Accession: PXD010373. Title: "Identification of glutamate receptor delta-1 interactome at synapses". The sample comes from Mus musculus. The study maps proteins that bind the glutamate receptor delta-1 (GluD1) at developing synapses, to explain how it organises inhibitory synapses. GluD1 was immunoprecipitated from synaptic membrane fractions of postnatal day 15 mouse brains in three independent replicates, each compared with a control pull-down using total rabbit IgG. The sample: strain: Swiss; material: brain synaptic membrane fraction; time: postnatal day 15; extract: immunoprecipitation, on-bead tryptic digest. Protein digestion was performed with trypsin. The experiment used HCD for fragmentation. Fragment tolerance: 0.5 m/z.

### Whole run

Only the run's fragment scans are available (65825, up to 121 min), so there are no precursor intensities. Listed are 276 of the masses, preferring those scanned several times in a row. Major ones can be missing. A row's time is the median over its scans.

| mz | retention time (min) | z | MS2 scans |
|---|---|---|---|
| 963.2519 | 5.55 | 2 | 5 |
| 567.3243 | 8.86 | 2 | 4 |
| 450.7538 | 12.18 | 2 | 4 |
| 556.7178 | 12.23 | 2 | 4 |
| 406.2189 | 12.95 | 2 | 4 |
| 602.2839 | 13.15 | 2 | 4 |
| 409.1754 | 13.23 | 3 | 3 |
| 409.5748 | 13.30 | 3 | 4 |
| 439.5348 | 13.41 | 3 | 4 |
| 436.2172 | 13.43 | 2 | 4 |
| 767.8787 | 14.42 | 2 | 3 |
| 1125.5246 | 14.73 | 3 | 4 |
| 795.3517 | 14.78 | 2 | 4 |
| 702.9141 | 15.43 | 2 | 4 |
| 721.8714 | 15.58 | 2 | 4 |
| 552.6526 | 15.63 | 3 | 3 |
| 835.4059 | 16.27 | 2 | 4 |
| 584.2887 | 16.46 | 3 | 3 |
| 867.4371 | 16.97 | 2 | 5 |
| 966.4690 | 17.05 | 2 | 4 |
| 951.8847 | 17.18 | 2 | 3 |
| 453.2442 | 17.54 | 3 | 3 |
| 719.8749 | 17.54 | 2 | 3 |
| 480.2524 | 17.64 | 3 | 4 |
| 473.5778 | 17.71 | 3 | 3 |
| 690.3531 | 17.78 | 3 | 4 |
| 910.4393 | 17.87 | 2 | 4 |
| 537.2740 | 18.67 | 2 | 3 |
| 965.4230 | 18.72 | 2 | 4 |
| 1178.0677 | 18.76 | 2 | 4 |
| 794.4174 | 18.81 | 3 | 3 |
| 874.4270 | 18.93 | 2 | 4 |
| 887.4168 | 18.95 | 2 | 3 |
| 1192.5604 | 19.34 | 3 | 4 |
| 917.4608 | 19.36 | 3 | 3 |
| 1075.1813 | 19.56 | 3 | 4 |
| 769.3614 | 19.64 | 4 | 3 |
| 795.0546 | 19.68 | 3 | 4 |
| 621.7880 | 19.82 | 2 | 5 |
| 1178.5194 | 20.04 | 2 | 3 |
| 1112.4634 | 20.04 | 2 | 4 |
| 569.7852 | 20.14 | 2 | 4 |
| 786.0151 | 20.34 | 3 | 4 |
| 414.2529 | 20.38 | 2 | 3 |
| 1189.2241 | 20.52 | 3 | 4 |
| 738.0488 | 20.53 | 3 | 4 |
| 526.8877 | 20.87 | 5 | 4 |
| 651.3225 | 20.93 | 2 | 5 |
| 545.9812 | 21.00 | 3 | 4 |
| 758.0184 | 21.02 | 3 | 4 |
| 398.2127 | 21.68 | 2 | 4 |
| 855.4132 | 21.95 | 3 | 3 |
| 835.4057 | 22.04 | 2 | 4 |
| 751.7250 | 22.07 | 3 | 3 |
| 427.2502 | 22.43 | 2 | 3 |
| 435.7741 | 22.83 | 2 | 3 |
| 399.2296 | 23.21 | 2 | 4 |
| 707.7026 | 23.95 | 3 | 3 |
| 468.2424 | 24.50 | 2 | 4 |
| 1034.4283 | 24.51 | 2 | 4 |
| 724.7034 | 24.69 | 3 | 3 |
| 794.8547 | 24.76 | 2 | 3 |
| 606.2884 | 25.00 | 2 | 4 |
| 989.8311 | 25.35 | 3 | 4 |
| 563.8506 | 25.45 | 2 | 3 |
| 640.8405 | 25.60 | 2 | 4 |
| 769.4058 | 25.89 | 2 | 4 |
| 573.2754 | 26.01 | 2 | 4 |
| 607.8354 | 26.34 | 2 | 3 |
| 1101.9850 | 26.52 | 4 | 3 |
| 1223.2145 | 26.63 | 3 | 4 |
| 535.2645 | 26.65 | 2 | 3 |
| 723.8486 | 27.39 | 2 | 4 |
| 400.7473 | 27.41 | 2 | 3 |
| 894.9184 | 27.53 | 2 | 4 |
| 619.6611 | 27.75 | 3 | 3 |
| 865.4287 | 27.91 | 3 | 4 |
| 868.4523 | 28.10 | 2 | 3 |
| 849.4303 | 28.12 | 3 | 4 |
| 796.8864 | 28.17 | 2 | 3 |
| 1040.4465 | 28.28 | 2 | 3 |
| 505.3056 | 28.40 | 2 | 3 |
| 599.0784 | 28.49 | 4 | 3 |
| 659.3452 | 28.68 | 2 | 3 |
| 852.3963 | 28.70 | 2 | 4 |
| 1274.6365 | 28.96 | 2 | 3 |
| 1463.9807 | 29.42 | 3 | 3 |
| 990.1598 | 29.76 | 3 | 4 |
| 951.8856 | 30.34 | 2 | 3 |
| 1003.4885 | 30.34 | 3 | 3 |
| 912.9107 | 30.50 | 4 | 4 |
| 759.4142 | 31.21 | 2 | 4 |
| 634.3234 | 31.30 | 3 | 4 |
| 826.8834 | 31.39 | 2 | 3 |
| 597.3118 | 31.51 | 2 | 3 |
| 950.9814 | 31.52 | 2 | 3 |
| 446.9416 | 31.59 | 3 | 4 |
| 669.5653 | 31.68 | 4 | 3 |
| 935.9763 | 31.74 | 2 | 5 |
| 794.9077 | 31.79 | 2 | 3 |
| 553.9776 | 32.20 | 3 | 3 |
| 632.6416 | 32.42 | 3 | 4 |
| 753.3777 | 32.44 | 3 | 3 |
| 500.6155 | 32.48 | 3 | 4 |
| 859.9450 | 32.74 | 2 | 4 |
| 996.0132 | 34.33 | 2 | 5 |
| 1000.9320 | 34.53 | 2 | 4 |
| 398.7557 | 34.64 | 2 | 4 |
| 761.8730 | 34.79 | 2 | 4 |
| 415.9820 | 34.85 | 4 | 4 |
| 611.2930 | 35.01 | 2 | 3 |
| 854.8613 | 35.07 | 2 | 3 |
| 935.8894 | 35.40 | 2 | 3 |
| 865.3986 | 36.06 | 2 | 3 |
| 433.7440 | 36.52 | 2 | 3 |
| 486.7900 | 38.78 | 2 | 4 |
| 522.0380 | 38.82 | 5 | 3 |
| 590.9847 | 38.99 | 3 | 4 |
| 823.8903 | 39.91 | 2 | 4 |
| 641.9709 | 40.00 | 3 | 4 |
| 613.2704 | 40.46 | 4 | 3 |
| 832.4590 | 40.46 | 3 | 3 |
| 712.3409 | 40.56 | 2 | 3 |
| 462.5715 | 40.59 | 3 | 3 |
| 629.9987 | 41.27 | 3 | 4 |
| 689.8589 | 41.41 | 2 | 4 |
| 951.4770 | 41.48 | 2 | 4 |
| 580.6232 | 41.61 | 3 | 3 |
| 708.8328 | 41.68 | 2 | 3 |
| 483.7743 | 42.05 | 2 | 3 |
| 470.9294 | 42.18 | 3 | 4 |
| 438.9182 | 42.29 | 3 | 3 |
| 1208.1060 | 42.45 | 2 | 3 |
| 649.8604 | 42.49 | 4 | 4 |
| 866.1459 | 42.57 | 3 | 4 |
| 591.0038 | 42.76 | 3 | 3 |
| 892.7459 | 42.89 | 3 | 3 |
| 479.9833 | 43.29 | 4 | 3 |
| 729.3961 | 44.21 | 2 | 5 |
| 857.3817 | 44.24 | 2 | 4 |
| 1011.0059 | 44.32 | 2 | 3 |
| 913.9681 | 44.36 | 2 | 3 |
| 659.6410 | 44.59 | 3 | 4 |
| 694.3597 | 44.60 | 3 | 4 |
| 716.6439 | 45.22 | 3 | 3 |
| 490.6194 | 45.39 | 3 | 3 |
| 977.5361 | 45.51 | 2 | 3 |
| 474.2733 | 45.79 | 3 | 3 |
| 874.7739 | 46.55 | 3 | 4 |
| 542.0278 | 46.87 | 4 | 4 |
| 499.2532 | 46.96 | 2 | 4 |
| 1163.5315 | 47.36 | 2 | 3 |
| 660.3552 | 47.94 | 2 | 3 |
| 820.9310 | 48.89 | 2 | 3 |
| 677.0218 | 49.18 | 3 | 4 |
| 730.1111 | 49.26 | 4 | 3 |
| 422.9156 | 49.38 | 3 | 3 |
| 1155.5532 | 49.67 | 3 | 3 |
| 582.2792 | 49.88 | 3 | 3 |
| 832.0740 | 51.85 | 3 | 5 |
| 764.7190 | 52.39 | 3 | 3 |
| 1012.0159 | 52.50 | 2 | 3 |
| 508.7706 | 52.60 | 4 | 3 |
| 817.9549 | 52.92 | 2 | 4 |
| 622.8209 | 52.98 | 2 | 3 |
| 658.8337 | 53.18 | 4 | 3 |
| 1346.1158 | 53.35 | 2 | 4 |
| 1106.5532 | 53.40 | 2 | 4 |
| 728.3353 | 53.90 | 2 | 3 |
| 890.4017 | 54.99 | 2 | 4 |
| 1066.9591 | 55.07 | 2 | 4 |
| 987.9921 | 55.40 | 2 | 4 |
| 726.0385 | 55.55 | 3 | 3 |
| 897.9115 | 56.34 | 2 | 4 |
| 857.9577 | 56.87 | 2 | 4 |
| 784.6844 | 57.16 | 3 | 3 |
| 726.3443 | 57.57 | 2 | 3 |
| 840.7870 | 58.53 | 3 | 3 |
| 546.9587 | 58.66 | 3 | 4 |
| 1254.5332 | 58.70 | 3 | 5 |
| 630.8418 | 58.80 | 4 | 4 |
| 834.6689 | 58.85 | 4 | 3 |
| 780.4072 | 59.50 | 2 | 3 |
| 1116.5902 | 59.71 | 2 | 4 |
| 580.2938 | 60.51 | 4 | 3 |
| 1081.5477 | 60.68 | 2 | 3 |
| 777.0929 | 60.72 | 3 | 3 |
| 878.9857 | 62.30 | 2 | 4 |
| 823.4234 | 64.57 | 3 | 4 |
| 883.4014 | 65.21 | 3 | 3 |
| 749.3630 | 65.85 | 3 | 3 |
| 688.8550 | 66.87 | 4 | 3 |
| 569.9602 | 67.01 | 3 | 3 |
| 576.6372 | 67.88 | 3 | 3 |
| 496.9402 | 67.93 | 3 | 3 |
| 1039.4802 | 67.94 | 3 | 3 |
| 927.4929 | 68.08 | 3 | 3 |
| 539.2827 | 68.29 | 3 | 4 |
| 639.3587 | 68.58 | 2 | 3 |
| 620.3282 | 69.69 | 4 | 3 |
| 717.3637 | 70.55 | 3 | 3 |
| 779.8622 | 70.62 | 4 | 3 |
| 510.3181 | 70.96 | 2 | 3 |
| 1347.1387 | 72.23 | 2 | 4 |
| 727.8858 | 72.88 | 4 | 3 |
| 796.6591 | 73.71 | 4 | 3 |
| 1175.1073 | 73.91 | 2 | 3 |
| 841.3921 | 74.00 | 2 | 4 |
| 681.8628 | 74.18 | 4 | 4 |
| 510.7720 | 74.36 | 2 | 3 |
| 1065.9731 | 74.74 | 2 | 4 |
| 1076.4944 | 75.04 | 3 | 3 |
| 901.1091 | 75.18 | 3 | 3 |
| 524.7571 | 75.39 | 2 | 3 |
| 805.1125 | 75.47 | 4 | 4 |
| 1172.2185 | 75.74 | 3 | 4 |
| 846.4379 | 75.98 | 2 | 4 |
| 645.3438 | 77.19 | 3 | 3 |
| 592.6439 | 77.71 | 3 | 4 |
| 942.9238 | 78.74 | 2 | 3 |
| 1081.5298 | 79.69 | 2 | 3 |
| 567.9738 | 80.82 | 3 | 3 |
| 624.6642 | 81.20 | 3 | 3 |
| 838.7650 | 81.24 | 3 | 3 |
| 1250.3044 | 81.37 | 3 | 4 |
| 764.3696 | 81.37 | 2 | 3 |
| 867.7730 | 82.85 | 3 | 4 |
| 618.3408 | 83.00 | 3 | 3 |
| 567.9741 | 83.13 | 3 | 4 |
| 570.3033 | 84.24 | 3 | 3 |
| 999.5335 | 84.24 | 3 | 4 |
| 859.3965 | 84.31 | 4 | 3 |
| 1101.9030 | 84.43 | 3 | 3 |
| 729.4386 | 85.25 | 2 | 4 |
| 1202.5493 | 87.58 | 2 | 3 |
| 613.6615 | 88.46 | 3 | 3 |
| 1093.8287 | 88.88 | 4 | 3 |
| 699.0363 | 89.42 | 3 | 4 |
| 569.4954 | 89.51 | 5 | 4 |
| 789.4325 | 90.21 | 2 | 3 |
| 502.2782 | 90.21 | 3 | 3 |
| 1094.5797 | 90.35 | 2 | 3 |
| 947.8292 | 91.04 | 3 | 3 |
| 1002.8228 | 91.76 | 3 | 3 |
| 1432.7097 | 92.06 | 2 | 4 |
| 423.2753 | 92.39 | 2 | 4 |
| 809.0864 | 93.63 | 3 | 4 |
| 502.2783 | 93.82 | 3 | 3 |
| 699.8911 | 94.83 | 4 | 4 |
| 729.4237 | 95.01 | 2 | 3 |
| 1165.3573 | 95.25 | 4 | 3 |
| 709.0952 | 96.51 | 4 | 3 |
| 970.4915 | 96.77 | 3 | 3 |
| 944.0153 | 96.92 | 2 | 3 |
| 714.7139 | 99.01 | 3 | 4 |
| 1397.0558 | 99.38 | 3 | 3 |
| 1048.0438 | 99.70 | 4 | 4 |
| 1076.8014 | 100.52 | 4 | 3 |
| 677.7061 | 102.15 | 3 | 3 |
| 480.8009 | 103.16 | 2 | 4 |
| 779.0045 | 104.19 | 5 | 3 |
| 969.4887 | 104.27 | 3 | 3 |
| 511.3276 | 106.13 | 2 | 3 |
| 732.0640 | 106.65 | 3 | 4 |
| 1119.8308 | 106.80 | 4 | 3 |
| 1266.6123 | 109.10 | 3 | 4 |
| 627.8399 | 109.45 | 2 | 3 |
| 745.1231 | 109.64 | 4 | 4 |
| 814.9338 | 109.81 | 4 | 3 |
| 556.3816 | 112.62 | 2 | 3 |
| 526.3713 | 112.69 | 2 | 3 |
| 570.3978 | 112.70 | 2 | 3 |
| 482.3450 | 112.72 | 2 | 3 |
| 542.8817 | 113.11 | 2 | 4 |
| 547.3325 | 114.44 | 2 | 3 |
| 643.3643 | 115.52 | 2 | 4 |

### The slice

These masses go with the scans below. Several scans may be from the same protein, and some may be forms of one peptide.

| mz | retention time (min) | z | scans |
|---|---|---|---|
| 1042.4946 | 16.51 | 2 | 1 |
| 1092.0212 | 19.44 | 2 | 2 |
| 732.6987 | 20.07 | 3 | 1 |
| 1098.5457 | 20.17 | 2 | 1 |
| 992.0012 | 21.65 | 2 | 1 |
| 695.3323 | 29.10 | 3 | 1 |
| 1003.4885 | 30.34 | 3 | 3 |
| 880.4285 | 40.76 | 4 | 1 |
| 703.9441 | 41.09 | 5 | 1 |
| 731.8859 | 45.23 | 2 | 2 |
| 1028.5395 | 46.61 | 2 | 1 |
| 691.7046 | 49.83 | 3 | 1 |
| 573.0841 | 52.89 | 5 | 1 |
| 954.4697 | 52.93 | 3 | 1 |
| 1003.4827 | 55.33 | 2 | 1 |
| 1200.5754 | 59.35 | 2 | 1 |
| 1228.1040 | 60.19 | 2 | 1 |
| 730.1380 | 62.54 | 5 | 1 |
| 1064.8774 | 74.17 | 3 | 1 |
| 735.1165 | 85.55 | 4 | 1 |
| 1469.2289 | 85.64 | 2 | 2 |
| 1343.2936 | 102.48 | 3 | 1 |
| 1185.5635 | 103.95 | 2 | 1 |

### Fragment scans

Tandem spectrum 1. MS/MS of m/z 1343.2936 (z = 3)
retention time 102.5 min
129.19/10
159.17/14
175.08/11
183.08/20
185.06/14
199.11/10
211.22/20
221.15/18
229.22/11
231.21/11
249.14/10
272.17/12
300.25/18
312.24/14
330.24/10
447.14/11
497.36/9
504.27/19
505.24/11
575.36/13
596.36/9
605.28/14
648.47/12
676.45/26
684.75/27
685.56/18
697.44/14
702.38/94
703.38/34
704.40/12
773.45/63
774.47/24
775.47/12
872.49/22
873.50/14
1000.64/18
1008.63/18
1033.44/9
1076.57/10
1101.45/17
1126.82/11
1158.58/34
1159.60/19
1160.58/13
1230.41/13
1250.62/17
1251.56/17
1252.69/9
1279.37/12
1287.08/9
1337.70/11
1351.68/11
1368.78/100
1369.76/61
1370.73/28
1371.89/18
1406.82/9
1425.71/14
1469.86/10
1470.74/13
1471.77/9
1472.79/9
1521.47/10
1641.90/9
Interpreted peaks:
  175.08 y1+
  504.27 y4+
  702.38 y6+
  872.49 y8+
  1000.64 y9+
  1101.45 y10+
  1158.58 y11+
  1368.78 y13+
  1469.86 y14+
  1641.90 y16+
  300.25 b2+
  447.14 b3+
  676.45 b6+
  1250.62 b12+
  1337.70 b13+
  1076.57 b10-H2O+
  272.17 a2+
  605.28 y5+ or b5+
  773.45 y7+ or b7+
  159.17 imm. W
  703.38 y6+ isotope
  873.50 y8+ isotope
  1159.60 y11+ isotope
  1369.76 y13+ isotope
Possible sequences:
* WLFTGAPSSM(+15.99)GVSSPSDMGVDMEATTPLGTQVAPTPTMR at M+1, probability 95%

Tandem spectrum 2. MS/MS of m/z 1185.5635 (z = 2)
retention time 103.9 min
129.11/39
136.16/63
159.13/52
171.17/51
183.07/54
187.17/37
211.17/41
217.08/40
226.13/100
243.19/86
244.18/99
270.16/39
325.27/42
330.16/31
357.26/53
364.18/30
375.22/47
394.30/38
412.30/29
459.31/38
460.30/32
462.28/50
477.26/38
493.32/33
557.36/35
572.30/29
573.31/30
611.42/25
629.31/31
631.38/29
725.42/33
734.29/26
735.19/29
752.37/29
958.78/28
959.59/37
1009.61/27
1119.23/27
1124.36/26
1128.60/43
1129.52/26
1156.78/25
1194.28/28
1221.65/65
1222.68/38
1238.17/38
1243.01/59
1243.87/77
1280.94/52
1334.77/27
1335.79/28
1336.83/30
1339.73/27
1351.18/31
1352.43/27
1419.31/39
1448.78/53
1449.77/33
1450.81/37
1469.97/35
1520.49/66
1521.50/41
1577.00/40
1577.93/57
Interpreted peaks:
  244.18 y2+
  357.26 y3+
  557.36 y5+
  1221.65 y11+
  611.42 y11++
  1334.77 y12+
  1448.78 y13+
  217.08 b2+
  364.18 b3+
  752.37 b6+
  129.11 y1-H2O+
  226.13 y2-H2O+
  734.29 b6-H2O+
  159.13 imm. W
  1222.68 y11+ isotope
  1335.79 y12+ isotope
  1449.77 y13+ isotope
Possible sequences:
* TDFSWDGINLSMEDTTSILPK, probability 90%

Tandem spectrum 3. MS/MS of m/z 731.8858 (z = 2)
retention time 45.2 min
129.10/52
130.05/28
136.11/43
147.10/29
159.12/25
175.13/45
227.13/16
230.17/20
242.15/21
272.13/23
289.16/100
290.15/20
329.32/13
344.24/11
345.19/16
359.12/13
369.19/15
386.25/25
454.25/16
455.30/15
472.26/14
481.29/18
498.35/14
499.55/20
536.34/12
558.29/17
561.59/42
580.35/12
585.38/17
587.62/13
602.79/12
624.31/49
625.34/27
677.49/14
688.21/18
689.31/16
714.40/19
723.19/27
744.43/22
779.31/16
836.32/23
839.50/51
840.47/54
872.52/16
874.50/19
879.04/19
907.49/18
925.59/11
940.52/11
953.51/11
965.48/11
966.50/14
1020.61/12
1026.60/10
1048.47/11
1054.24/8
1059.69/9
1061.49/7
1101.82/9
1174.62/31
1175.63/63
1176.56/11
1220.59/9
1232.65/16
Interpreted peaks:
  175.13 y1+
  289.16 y2+
  624.31 y5+
  965.48 y8+
  561.59 y9++
  227.13 b2+
  498.35 b4+
  839.50 b7+
  1059.69 b9+
  1174.62 b10+
  272.13 y2-NH3+
  481.29 b4-NH3+
  723.19 precursor-H2O++
  136.11 imm. Y
  625.34 y5+ isotope
Possible sequences:
* ILDRLLDGYDNR, probability 99%

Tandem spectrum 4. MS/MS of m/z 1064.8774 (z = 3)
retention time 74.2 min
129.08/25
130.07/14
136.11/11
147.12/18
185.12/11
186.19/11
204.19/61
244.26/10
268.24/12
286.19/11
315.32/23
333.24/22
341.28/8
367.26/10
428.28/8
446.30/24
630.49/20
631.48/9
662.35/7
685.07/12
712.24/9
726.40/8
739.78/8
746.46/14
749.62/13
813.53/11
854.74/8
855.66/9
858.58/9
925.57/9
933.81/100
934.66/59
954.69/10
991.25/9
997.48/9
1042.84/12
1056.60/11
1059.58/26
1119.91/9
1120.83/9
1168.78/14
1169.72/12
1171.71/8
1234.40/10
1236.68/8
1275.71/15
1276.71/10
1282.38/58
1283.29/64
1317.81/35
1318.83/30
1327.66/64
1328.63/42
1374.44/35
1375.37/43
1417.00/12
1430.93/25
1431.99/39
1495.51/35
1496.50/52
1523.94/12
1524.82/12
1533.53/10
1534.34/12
Interpreted peaks:
  147.12 y1+
  204.19 y2+
  333.24 y3+
  446.30 y4+
  630.49 y6+
  858.58 y8+
  685.07 y13++
  749.62 y14++
  933.81 y18++
  991.25 y19++
  1119.91 y22++
  1327.66 b12+
  1282.38 b24++
  1317.81 b25++
  1374.44 b26++
  1430.93 b27++
  1495.51 b28++
  997.48 b28+++
  1523.94 b29++
  129.08 y1-H2O+ or b2++
  428.28 y4-H2O+ or b7++
  136.11 imm. Y
  631.48 y6+ isotope
  1328.63 b12+ isotope
Possible sequences:
* VRSSYYVVSGNDPAAEEPSRAVLDALLEGK, probability 99%

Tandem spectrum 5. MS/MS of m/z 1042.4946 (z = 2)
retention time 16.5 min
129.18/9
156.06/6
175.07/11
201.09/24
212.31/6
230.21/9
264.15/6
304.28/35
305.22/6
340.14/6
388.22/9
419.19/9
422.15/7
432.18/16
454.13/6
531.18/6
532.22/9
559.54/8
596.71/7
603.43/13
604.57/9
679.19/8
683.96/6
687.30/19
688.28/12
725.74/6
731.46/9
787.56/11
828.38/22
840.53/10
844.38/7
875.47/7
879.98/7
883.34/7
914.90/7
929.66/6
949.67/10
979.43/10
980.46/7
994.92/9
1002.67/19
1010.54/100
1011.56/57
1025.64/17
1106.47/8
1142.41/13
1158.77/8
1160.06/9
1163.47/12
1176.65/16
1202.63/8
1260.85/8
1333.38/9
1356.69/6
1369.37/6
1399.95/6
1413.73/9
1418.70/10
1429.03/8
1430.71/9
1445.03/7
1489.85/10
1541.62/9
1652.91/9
Interpreted peaks:
  175.07 y1+
  304.28 y2+
  419.19 y3+
  532.22 y4+
  603.43 y5+
  787.56 y7+
  1002.67 y9+
  1176.65 y11+
  1652.91 y15+
  230.21 b2+
  432.18 b4+
  875.47 y16-H2O++
  212.31 b2-H2O+
Possible sequences:
* KTSDVETM(+15.99)SSQSALALDER, probability 99%

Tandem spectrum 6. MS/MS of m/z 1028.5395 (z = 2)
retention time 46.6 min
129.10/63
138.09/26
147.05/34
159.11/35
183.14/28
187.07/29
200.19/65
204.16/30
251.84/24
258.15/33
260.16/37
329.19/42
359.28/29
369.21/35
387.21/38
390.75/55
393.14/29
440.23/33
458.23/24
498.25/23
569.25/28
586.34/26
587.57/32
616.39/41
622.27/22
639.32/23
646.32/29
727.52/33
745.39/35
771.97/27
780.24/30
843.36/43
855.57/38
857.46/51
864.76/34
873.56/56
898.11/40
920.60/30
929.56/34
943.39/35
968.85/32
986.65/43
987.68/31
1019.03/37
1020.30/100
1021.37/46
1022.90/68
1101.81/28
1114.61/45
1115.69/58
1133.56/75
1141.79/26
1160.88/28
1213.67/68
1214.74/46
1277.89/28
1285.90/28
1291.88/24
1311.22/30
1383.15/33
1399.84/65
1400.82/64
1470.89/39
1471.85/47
Interpreted peaks:
  147.05 y1+
  260.16 y2+
  359.28 y3+
  616.39 y5+
  745.39 y6+
  873.56 y7+
  986.65 y8+
  1114.61 y9+
  1213.67 y10+
  1399.84 y11+
  1470.89 y12+
  864.76 y14++
  200.19 b2+
  329.19 b3+
  458.23 b4+
  586.34 b5+
  843.36 b7+
  129.10 y1-H2O+
  183.14 b2-NH3+
  440.23 b4-H2O+
  569.25 b5-NH3+
  639.32 b6-H2O+
  159.11 imm. W
  987.68 y8+ isotope
  1214.74 y10+ isotope
  1400.82 y11+ isotope
Possible sequences:
* AQEEQAWVQLKEQEVLK, probability 99%

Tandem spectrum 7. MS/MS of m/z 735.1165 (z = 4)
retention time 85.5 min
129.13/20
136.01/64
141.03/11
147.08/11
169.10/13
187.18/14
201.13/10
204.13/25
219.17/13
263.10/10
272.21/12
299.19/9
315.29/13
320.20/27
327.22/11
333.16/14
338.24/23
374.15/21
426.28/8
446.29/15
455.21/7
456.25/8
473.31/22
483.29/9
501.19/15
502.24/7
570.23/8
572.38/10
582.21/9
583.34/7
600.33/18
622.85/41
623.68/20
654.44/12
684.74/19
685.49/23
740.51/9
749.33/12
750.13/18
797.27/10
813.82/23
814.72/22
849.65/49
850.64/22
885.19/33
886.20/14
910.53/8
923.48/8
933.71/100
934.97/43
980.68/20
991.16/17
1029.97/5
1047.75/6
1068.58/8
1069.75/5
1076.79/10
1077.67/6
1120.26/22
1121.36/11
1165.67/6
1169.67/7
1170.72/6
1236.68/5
Compared with scan 4, the neutral mass is about 255.17 Da lighter. The peaks in common include scan 4's y2+, y3+, y4+, y14++, y18++ and y22++.
Interpreted peaks:
  204.13 y2+
  333.16 y3+
  446.29 y4+
  749.33 y14++
  849.65 y16++
  885.19 y17++
  933.71 y18++
  622.85 y18+++
  1076.79 y21++
  1120.26 y22++
  338.24 b3+
  501.19 b4+
  600.33 b5+
  129.13 y1-H2O+
  187.18 y2-NH3+
  740.51 y14-H2O++
  320.20 b3-H2O+
  483.29 b4-H2O+
  582.21 b5-H2O+
  147.08 y1+ or a2+
  991.16 y19++ or b19++
  136.01 imm. Y
  502.24 b4+ isotope
Possible sequences:
* SSYYVVSGNDPAAEEPSRAVLDALLEGK, probability 99%

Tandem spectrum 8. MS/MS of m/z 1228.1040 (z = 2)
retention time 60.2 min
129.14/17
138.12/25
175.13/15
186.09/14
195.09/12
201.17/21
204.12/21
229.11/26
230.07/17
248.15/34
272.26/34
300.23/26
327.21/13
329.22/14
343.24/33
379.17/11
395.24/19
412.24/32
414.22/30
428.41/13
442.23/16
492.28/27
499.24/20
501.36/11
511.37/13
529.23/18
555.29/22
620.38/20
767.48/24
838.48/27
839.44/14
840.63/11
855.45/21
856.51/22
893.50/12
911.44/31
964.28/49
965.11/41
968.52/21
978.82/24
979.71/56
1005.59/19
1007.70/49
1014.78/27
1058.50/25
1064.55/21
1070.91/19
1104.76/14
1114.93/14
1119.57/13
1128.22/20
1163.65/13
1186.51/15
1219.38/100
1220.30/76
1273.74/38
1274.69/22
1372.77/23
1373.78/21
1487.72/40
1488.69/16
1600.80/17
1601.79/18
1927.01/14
Interpreted peaks:
  248.15 y2+
  492.28 y4+
  620.38 y5+
  767.48 y6+
  911.44 y8+
  1058.50 y9+
  1186.51 y10+
  1273.74 y11+
  1372.77 y12+
  1487.72 y13+
  1600.80 y14+
  1927.01 y17+
  964.28 y17++
  1007.70 y18++
  1114.93 y20++
  343.24 b4+
  442.23 b5+
  529.23 b6+
  855.45 b9+
  968.52 b10+
  1601.79 b16+
  1104.76 b21++
  129.14 y1-H2O+
  893.50 y8-H2O+
  511.37 b6-H2O+
  838.48 b9-NH3+
  414.22 a5+
  501.36 a6+
  1219.38 precursor-H2O++
  839.44 b9-NH3+ isotope
  1274.69 y11+ isotope
  1373.78 y12+ isotope
  1488.69 y13+ isotope
Possible sequences:
* LGGDVSPTQIDVSQFGSFKEDTK, probability 99%

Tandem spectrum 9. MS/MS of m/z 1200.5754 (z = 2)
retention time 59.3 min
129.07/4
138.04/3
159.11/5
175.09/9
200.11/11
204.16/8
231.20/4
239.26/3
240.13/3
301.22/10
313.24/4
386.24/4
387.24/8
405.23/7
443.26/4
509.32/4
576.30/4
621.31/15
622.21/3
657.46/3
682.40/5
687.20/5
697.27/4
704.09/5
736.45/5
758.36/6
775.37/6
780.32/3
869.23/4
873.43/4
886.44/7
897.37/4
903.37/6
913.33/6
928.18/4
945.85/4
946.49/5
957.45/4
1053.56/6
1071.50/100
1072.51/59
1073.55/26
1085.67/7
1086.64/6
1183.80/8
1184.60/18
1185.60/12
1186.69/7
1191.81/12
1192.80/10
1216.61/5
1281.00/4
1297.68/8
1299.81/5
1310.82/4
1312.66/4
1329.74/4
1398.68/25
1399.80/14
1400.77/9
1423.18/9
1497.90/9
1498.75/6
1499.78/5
Interpreted peaks:
  175.09 y1+
  405.23 y3+
  621.31 y5+
  736.45 y6+
  873.43 y7+
  1071.50 y9+
  1184.60 y10+
  1297.68 y11+
  1398.68 y12+
  1497.90 y13+
  200.11 b2+
  386.24 b3+
  443.26 b4+
  775.37 b7+
  903.37 b8+
  1216.61 b11+
  1329.74 b12+
  387.24 y3-H2O+
  957.45 y8-NH3+
  1053.56 y9-H2O+
  758.36 b7-NH3+
  886.44 b8-NH3+
  1312.66 b12-NH3+
  1191.81 precursor-H2O++
  159.11 imm. W
  622.21 y5+ isotope
  1072.51 y9+ isotope
  1185.60 y10+ isotope
  1399.80 y12+ isotope
  1498.75 y13+ isotope
Possible sequences:
* AQWGSNMQVTLIPTHDSEVMR, probability 99%

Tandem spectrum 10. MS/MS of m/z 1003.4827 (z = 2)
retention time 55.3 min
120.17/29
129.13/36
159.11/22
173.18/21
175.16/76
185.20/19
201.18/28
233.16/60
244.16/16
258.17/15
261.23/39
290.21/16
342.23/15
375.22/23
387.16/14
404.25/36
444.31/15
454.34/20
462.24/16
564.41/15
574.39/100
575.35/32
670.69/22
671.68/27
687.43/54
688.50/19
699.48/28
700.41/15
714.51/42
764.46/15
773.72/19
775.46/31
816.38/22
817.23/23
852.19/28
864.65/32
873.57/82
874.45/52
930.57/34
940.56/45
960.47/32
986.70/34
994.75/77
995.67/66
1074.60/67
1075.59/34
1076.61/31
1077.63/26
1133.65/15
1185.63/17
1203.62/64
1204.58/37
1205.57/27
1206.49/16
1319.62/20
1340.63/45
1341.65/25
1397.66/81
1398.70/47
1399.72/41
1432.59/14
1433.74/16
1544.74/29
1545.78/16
Interpreted peaks:
  175.16 y1+
  290.21 y2+
  404.25 y3+
  574.39 y5+
  687.43 y6+
  960.47 y8+
  1074.60 y9+
  1203.62 y10+
  1340.63 y11+
  1397.66 y12+
  699.48 y12++
  1544.74 y13+
  816.38 y14++
  261.23 b2+
  375.22 b3+
  462.24 b4+
  1133.65 b10+
  1319.62 b11+
  1432.59 b12+
  387.16 y3-NH3+
  1185.63 y10-H2O+
  244.16 b2-NH3+
  444.31 b4-H2O+
  233.16 a2+
  775.46 a7+
  873.57 y7+ or y15++
  994.75 precursor-H2O++
  159.11 imm. W
  575.35 y5+ isotope
  688.50 y6+ isotope
  1075.59 y9+ isotope
  1204.58 y10+ isotope
  1341.65 y11+ isotope
  1398.70 y12+ isotope
  1545.78 y13+ isotope
Possible sequences:
* FINSFGHENSWIGLNDR, probability 99%

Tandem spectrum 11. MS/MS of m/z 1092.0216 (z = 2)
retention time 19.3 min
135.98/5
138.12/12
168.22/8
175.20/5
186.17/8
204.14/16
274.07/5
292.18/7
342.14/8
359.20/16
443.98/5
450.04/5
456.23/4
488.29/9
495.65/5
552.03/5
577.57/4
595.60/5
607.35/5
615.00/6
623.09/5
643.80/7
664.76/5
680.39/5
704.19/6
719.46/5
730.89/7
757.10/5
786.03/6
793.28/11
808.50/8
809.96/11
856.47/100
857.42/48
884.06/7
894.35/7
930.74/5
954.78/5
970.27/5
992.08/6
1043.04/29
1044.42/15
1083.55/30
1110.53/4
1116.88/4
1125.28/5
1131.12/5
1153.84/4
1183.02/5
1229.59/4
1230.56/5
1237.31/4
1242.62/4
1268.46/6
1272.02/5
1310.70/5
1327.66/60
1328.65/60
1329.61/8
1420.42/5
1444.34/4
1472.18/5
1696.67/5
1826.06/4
Interpreted peaks:
  175.20 y1+
  359.20 y3+
  488.29 y4+
  856.47 y8+
  1229.59 y12+
  1328.65 y13+
  1327.66 b12+
  342.14 y3-NH3+
  135.98 imm. Y
  857.42 y8+ isotope
  1329.61 y13+ isotope
Possible sequences:
* VRSSYYVVSGNDPAAEEPSR, probability 90%

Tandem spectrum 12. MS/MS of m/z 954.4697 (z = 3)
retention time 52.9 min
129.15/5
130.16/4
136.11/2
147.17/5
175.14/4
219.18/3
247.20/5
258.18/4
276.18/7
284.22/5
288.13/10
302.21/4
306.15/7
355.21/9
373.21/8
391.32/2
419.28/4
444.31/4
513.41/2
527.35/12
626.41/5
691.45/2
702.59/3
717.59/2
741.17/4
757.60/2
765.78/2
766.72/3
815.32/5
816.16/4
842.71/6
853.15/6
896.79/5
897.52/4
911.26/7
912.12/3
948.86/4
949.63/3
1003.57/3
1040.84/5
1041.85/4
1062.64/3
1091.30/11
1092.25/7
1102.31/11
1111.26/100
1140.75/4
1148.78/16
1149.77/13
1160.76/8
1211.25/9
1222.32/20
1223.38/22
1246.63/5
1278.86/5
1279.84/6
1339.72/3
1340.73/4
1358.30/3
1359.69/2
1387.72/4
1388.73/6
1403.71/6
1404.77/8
Interpreted peaks:
  276.18 y2+
  717.59 y13++
  842.71 y15++
  911.26 y16++
  1091.30 y19++
  1148.78 y20++
  1222.32 y21++
  1278.86 y22++
  1387.72 y24++
  175.14 b2+
  306.15 b3+
  419.28 b4+
  1358.30 b24++
  129.15 y1-H2O+
  258.18 y2-H2O+
  444.31 y4-H2O+
  288.13 b3-H2O+
Possible sequences:
* SSMLFDTMQHHLALNRDLTTSSVEK, probability 99%

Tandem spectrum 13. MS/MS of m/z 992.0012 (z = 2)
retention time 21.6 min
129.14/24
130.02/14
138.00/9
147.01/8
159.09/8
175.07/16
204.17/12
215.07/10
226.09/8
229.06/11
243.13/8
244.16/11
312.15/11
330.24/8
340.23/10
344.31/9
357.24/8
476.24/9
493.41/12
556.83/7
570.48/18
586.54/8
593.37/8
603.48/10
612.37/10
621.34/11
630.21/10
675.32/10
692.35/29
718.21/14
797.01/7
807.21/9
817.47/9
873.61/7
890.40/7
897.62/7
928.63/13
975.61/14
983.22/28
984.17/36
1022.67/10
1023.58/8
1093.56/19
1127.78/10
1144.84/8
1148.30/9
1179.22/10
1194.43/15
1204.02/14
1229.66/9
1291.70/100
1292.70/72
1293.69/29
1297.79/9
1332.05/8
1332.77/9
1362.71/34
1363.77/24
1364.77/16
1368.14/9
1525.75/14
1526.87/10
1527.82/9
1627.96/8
Interpreted peaks:
  175.07 y1+
  570.48 y5+
  1022.67 y9+
  1093.56 y10+
  1291.70 y12+
  1362.71 y13+
  1525.75 y14+
  243.13 b2+
  357.24 b3+
  621.34 b5+
  692.35 b6+
  890.40 b8+
  229.06 y2-NH3+
  817.47 y7-NH3+
  226.09 b2-NH3+
  340.23 b3-NH3+
  675.32 b6-NH3+
  873.61 b8-NH3+
  215.07 a2+
  593.37 a5+
  983.22 precursor-H2O++
  1023.58 y9+ isotope
  1292.70 y12+ isotope
  1363.77 y13+ isotope
  1526.87 y14+ isotope
Possible sequences:
* KNNTYAPTATSYTPNLAR, probability 99%

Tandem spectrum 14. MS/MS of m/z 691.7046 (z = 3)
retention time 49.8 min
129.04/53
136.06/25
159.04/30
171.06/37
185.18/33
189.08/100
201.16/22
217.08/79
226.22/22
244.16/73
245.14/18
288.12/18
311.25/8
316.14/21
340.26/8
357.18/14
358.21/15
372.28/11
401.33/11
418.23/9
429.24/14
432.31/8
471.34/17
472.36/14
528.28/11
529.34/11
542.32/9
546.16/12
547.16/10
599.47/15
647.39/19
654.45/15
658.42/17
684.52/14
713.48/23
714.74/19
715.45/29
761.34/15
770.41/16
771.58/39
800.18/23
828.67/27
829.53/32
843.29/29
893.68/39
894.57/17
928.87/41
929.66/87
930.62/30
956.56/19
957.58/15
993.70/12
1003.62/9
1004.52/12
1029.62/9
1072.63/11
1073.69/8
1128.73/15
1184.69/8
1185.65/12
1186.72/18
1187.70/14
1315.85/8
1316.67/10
Interpreted peaks:
  244.16 y2+
  357.18 y3+
  599.47 y5+
  828.67 y7+
  956.56 y8+
  1186.72 y10+
  1315.85 y11+
  658.42 y11++
  771.58 y13++
  893.68 y15++
  928.87 y16++
  993.70 y17++
  217.08 b2+
  288.12 b3+
  129.04 y1-H2O+
  226.22 y2-H2O+
  340.26 y3-NH3+
  189.08 a2+
  957.58 y8+ isotope
  1187.70 y10+ isotope
Possible sequences:
* SEAEDILETEKTKLELPK, probability 99%

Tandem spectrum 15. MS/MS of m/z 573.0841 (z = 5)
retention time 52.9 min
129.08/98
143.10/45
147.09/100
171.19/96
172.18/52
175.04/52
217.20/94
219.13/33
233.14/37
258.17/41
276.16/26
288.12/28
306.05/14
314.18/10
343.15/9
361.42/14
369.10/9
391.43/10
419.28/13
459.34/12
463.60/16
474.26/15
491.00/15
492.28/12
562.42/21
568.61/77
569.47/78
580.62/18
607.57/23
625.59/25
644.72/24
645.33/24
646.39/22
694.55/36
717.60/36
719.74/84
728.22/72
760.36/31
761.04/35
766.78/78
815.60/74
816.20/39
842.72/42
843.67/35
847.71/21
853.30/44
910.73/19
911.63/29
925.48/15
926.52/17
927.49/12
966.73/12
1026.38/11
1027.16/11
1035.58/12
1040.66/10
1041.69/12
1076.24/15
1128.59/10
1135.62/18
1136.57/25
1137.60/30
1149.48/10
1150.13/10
The same neutral mass as scan 12, in a different charge state and at about the same time. The peaks in common include scan 12's b2+, b3+, b4+, y2+, y13++ and y15++.
Interpreted peaks:
  147.09 y1+
  276.16 y2+
  1135.62 y10+
  625.59 y11++
  717.60 y13++
  842.72 y15++
  1040.66 y18++
  175.04 b2+
  306.05 b3+
  419.28 b4+
  129.08 y1-H2O+
  288.12 b3-H2O+
  569.47 precursor-H2O^5
Possible sequences:
* SSMLFDTMQHHLALNRDLTTSSVEK, probability 99%

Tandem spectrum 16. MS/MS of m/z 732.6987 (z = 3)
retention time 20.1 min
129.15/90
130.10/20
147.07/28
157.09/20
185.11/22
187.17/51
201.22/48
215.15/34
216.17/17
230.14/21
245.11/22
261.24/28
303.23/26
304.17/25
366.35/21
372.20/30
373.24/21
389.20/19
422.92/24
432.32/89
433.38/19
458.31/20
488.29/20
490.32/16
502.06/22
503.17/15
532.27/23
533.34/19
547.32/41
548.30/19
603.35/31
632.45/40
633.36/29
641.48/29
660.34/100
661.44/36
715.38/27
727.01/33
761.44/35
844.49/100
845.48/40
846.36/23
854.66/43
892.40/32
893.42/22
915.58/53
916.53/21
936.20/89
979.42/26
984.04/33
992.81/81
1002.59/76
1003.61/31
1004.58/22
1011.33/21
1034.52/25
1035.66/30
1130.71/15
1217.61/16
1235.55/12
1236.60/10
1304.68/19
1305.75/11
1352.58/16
Interpreted peaks:
  147.07 y1+
  303.23 y2+
  432.32 y3+
  547.32 y4+
  366.35 y6++
  844.49 y7+
  422.92 y7++
  915.58 y8+
  458.31 y8++
  1002.59 y9+
  502.06 y9++
  1130.71 y10+
  1217.61 y11+
  1304.68 y12+
  984.04 y18++
  1034.52 y19++
  230.14 b2+
  761.44 b7+
  892.40 b8+
  979.42 b9+
  490.32 b9++
  641.48 b12++
  1352.58 b13+
  129.15 y1-H2O+
  660.34 b6+ or y5+
  727.01 precursor-H2O+++
  433.38 y3+ isotope
  548.30 y4+ isotope
  845.48 y7+ isotope
  893.42 b8+ isotope
  916.53 y8+ isotope
  1003.61 y9+ isotope
  1305.75 y12+ isotope
Possible sequences:
* KTSDVETMSSQSALALDERK, probability 99%

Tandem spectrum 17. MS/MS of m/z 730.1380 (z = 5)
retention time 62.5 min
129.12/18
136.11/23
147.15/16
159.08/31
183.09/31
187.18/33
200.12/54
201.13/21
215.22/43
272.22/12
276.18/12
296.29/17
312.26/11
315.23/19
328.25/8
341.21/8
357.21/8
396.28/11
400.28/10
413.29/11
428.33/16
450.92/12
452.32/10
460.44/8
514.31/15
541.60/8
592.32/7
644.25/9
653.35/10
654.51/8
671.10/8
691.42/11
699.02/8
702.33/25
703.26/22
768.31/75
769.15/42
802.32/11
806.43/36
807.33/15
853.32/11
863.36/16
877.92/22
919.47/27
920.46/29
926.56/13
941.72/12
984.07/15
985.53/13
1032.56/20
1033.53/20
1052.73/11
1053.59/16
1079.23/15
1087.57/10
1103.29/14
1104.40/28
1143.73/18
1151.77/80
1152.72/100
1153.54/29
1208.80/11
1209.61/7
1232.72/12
Interpreted peaks:
  147.15 y1+
  276.18 y2+
  413.29 y3+
  514.31 y4+
  926.56 y14++
  984.07 y15++
  1052.73 y16++
  702.33 y16+++
  1103.29 y17++
  1151.77 y18++
  768.31 y18+++
  200.12 b2+
  644.25 b6+
  919.47 b8+
  1232.72 b11+
  129.12 y1-H2O+
  183.09 b2-NH3+
  396.28 y3-NH3+ or b7++
  136.11 imm. Y
  159.08 imm. W
Possible sequences:
* AQWGSNM(+15.99)QVTLIPTHDSEVMREWYQETHEK, probability 98%

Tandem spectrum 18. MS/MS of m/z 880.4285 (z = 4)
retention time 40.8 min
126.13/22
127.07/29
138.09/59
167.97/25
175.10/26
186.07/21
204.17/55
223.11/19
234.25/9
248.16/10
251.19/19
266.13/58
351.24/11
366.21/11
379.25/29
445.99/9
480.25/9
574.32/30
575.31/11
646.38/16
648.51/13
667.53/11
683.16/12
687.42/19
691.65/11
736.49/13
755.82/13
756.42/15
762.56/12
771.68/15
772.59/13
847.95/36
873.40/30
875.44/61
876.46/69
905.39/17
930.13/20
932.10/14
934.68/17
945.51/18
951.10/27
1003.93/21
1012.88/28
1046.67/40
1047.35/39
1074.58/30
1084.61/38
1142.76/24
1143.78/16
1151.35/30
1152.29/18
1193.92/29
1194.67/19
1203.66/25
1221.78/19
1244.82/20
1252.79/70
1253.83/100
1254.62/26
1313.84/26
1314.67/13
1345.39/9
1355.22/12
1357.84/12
Interpreted peaks:
  175.10 y1+
  574.32 y5+
  687.42 y6+
  1074.58 y9+
  1203.66 y10+
  930.13 y16++
  1003.93 y17++
  1313.84 y22++
  876.46 y22+++
  905.39 y23+++
  951.10 y24+++
  1012.88 y26+++
  1046.67 y27+++
  1084.61 y28+++
  266.13 b3+
  379.25 b4+
  480.25 b5+
  445.99 b9++
  755.82 b14++
  1221.78 b22++
  248.16 b3-H2O+
  351.24 a4+
  873.40 y7+ or y15++
  875.44 precursor-H2O++++
  575.31 y5+ isotope
Possible sequences:
* AGHLTSVHSPEEHKFINSFGHENSWIGLNDR at M+3, probability 95%

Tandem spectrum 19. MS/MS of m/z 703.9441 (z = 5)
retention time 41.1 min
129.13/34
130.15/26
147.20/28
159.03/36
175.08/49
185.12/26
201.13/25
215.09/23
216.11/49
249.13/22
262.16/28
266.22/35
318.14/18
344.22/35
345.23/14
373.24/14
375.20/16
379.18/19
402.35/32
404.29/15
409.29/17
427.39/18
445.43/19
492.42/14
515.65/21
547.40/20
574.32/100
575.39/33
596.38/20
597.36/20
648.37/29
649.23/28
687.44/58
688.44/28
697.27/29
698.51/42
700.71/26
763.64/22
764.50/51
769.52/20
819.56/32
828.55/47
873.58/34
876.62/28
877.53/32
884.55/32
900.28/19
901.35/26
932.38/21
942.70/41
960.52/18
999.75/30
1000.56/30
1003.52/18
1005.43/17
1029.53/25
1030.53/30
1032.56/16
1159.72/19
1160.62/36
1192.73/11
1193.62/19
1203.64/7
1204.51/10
Relative to scan 10, this peptide measures about 1509.73 Da heavier. The peaks in common include that scan's y1+, y3+, y5+, y6+, y8+ and y10+.
Interpreted peaks:
  175.08 y1+
  404.29 y3+
  574.32 y5+
  687.44 y6+
  344.22 y6++
  960.52 y8+
  1203.64 y10+
  1003.52 y17++
  129.13 b2+
  266.22 b3+
  379.18 b4+
  402.35 b8++
  648.37 b7-H2O+
  873.58 y7+ or y15++
  700.71 precursor-H2O^5
  159.03 imm. W
  575.39 y5+ isotope
  688.44 y6+ isotope
Possible sequences:
* AGHLTSVHSPEEHKFINSFGHENSWIGLNDR, probability 99%

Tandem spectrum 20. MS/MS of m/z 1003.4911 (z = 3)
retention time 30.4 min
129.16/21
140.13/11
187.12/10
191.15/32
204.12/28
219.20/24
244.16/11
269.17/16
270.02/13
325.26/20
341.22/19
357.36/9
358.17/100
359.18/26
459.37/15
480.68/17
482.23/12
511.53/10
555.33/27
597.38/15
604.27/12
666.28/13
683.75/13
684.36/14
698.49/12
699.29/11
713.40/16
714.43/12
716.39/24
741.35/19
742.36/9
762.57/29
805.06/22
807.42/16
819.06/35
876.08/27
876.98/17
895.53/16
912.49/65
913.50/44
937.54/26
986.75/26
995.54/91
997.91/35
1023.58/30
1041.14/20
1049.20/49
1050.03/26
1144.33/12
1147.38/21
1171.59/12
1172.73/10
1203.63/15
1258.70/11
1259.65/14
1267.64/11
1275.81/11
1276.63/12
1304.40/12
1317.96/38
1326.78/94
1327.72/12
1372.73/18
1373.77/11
Interpreted peaks:
  204.12 y2+
  358.17 y4+
  459.37 y5+
  716.39 y7+
  912.49 y9+
  1171.59 y11+
  1258.70 y12+
  1372.73 y13+
  219.20 b2+
  604.27 b6+
  741.35 b7+
  762.57 b16++
  819.06 b17++
  876.08 b18++
  1049.20 b21++
  1147.38 b23++
  1275.81 b25++
  187.12 y2-NH3+
  995.54 b10-H2O+
  191.15 a2+
  713.40 a7+
  359.18 y4+ isotope
  742.36 b7+ isotope
  913.50 y9+ isotope
  1172.73 y11+ isotope
  1373.77 y13+ isotope
Possible sequences:
* AFEGQAHSGKGPAGVELNSMQPVKETPGNA, probability 90%

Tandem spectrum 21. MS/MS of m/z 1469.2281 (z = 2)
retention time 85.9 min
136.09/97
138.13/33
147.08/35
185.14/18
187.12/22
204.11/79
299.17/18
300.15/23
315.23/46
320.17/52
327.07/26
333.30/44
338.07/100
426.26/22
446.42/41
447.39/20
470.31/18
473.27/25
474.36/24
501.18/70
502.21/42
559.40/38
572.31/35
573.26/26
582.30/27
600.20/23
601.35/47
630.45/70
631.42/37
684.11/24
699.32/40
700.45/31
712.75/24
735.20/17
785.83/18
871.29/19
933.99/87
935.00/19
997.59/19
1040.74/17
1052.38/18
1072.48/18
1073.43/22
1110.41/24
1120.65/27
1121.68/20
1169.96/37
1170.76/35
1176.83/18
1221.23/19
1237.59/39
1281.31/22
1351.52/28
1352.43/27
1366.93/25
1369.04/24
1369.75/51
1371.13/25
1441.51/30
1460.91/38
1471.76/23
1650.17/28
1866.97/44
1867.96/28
Same neutral mass as scan 7, at another charge and at about the same time. The peaks in common include that scan's b3+, b4+, b5+, y2+, y3+, y4+ and y18++.
Interpreted peaks:
  204.11 y2+
  333.30 y3+
  446.42 y4+
  559.40 y5+
  630.45 y6+
  1369.04 y13+
  933.99 y18++
  1169.96 y23++
  338.07 b3+
  501.18 b4+
  600.20 b5+
  699.32 b6+
  1072.48 b10+
  1040.74 b20++
  187.12 y2-NH3+
  320.17 b3-H2O+
  582.30 b5-H2O+
  473.27 a4+
  572.31 a5+
  147.08 y1+ or a2+
  136.09 imm. Y
  631.42 y6+ isotope
Possible sequences:
* SSYYVVSGNDPAAEEPSRAVLDALLEGK, probability 99%

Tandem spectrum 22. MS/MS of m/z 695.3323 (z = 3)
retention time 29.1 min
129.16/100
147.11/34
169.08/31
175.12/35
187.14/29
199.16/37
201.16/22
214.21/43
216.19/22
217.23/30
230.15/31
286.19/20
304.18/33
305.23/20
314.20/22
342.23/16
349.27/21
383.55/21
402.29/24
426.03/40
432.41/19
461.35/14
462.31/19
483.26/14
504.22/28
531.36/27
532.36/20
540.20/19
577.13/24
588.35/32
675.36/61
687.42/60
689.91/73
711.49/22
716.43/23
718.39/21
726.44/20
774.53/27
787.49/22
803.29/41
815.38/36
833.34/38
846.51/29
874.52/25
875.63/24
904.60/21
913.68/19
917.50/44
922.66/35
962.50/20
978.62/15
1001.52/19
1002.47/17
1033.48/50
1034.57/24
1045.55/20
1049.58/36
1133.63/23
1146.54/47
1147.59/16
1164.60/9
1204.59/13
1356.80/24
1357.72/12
The same neutral mass as scan 5, at another charge, but 13 min later. Shared peaks include scan 5's b2+, y1+, y2+ and y7+.
Interpreted peaks:
  175.12 y1+
  304.18 y2+
  716.43 y6+
  787.49 y7+
  874.52 y8+
  978.62 y18++
  230.15 b2+
  531.36 b5+
  833.34 b16++
  286.19 y2-H2O+
Possible sequences:
* KTSDVETM(+15.99)SSQSALALDER, probability 99%

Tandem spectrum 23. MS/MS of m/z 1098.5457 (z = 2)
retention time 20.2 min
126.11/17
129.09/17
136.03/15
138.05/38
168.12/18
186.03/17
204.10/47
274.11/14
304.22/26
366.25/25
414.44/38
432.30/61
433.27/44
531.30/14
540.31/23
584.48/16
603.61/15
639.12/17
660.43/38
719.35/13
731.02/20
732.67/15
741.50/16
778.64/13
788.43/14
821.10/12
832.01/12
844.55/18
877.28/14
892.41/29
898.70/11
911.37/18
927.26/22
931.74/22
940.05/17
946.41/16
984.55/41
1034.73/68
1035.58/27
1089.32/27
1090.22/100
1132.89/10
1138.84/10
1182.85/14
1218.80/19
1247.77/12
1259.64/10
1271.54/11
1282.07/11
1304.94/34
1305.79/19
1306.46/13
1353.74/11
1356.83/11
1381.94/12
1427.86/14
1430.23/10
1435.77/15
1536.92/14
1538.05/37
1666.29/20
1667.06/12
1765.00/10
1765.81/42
Same neutral mass as scan 16, at another charge and at about the same time. The peaks in common include that scan's b8+, y7+, y12+ and y19++.
Interpreted peaks:
  844.55 y7+
  1304.94 y12+
  1435.77 y13+
  1034.73 y19++
  531.30 b5+
  892.41 b8+
  129.09 y1-H2O+
  898.70 y8-NH3+
  931.74 y17-H2O++
  414.44 b4-H2O+ or y3-H2O+
  432.30 y3+ or b4+
  660.43 y5+ or b6+
  1536.92 y14+ or b15+
  1765.00 y16+ or b17+
  1305.79 y12+ isotope
Possible sequences:
* KTSDVETMSSQSALALDERK, probability 99%

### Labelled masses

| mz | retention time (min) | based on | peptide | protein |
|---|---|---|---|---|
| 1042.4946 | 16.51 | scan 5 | KTSDVETM(+15.99)SSQSALALDER | Map1b |
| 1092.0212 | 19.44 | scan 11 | VRSSYYVVSGNDPAAEEPSR | Map1b |
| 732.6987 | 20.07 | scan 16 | KTSDVETMSSQSALALDERK | Map1b |
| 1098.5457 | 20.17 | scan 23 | KTSDVETMSSQSALALDERK | Map1b |
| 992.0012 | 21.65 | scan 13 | KNNTYAPTATSYTPNLAR | Gabra1 |
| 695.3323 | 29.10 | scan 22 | KTSDVETM(+15.99)SSQSALALDER | Map1b |
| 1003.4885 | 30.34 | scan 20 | AFEGQAHSGKGPAGVELNSMQPVKETPGNA | Slc2a3 |
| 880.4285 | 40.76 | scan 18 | AGHLTSVHSPEEHKFINSFGHENSWIGLNDR at M+3 | Ncan |
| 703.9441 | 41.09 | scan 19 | AGHLTSVHSPEEHKFINSFGHENSWIGLNDR | Ncan |
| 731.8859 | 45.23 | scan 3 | ILDRLLDGYDNR | Gabra1 (or a close relative) |
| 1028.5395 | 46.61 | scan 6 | AQEEQAWVQLKEQEVLK | Mrps26 |
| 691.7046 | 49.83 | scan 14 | SEAEDILETEKTKLELPK | Plgrkt |
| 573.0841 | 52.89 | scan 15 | SSMLFDTMQHHLALNRDLTTSSVEK | Map1b |
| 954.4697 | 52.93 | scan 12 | SSMLFDTMQHHLALNRDLTTSSVEK | Map1b |
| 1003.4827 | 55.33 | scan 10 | FINSFGHENSWIGLNDR | Ncan |
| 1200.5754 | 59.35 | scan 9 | AQWGSNMQVTLIPTHDSEVMR | Map1b |
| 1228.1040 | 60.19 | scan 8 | LGGDVSPTQIDVSQFGSFKEDTK | Map1b |
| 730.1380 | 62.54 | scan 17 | AQWGSNM(+15.99)QVTLIPTHDSEVMREWYQETHEK | Map1b |
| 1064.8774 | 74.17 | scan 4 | VRSSYYVVSGNDPAAEEPSRAVLDALLEGK | Map1b |
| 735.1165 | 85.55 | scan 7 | SSYYVVSGNDPAAEEPSRAVLDALLEGK | Map1b |
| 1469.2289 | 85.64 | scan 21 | SSYYVVSGNDPAAEEPSRAVLDALLEGK | Map1b |
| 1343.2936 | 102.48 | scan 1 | WLFTGAPSSM(+15.99)GVSSPSDMGVDMEATTPLGTQVAPTPTMR at M+1 | Ncan |
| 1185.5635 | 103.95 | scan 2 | TDFSWDGINLSMEDTTSILPK | Fam131b |

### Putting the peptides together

- Scans 1, 10, 18 and 19: 3 peptides of Neurocan core protein (Ncan, P55066). These scans cover residues 446-484 and 1072-1102 of its 1268 residues.
- Scans 3 and 13: 2 peptides of Gamma-aminobutyric acid receptor subunit alpha-1 (Gabra1, P62812). These scans cover residues 44-55 and 363-380 of its 455 residues. 1 of the peptides could also come from a close relative.
- Scans 4, 5, 7, 8, 9, 11, 12, 15, 16, 17, 21, 22 and 23: 9 peptides of Microtubule-associated protein 1B (Map1b, P14873). These scans cover residues 1472-1514, 1830-1854 and 2376-2435 of its 2464 residues.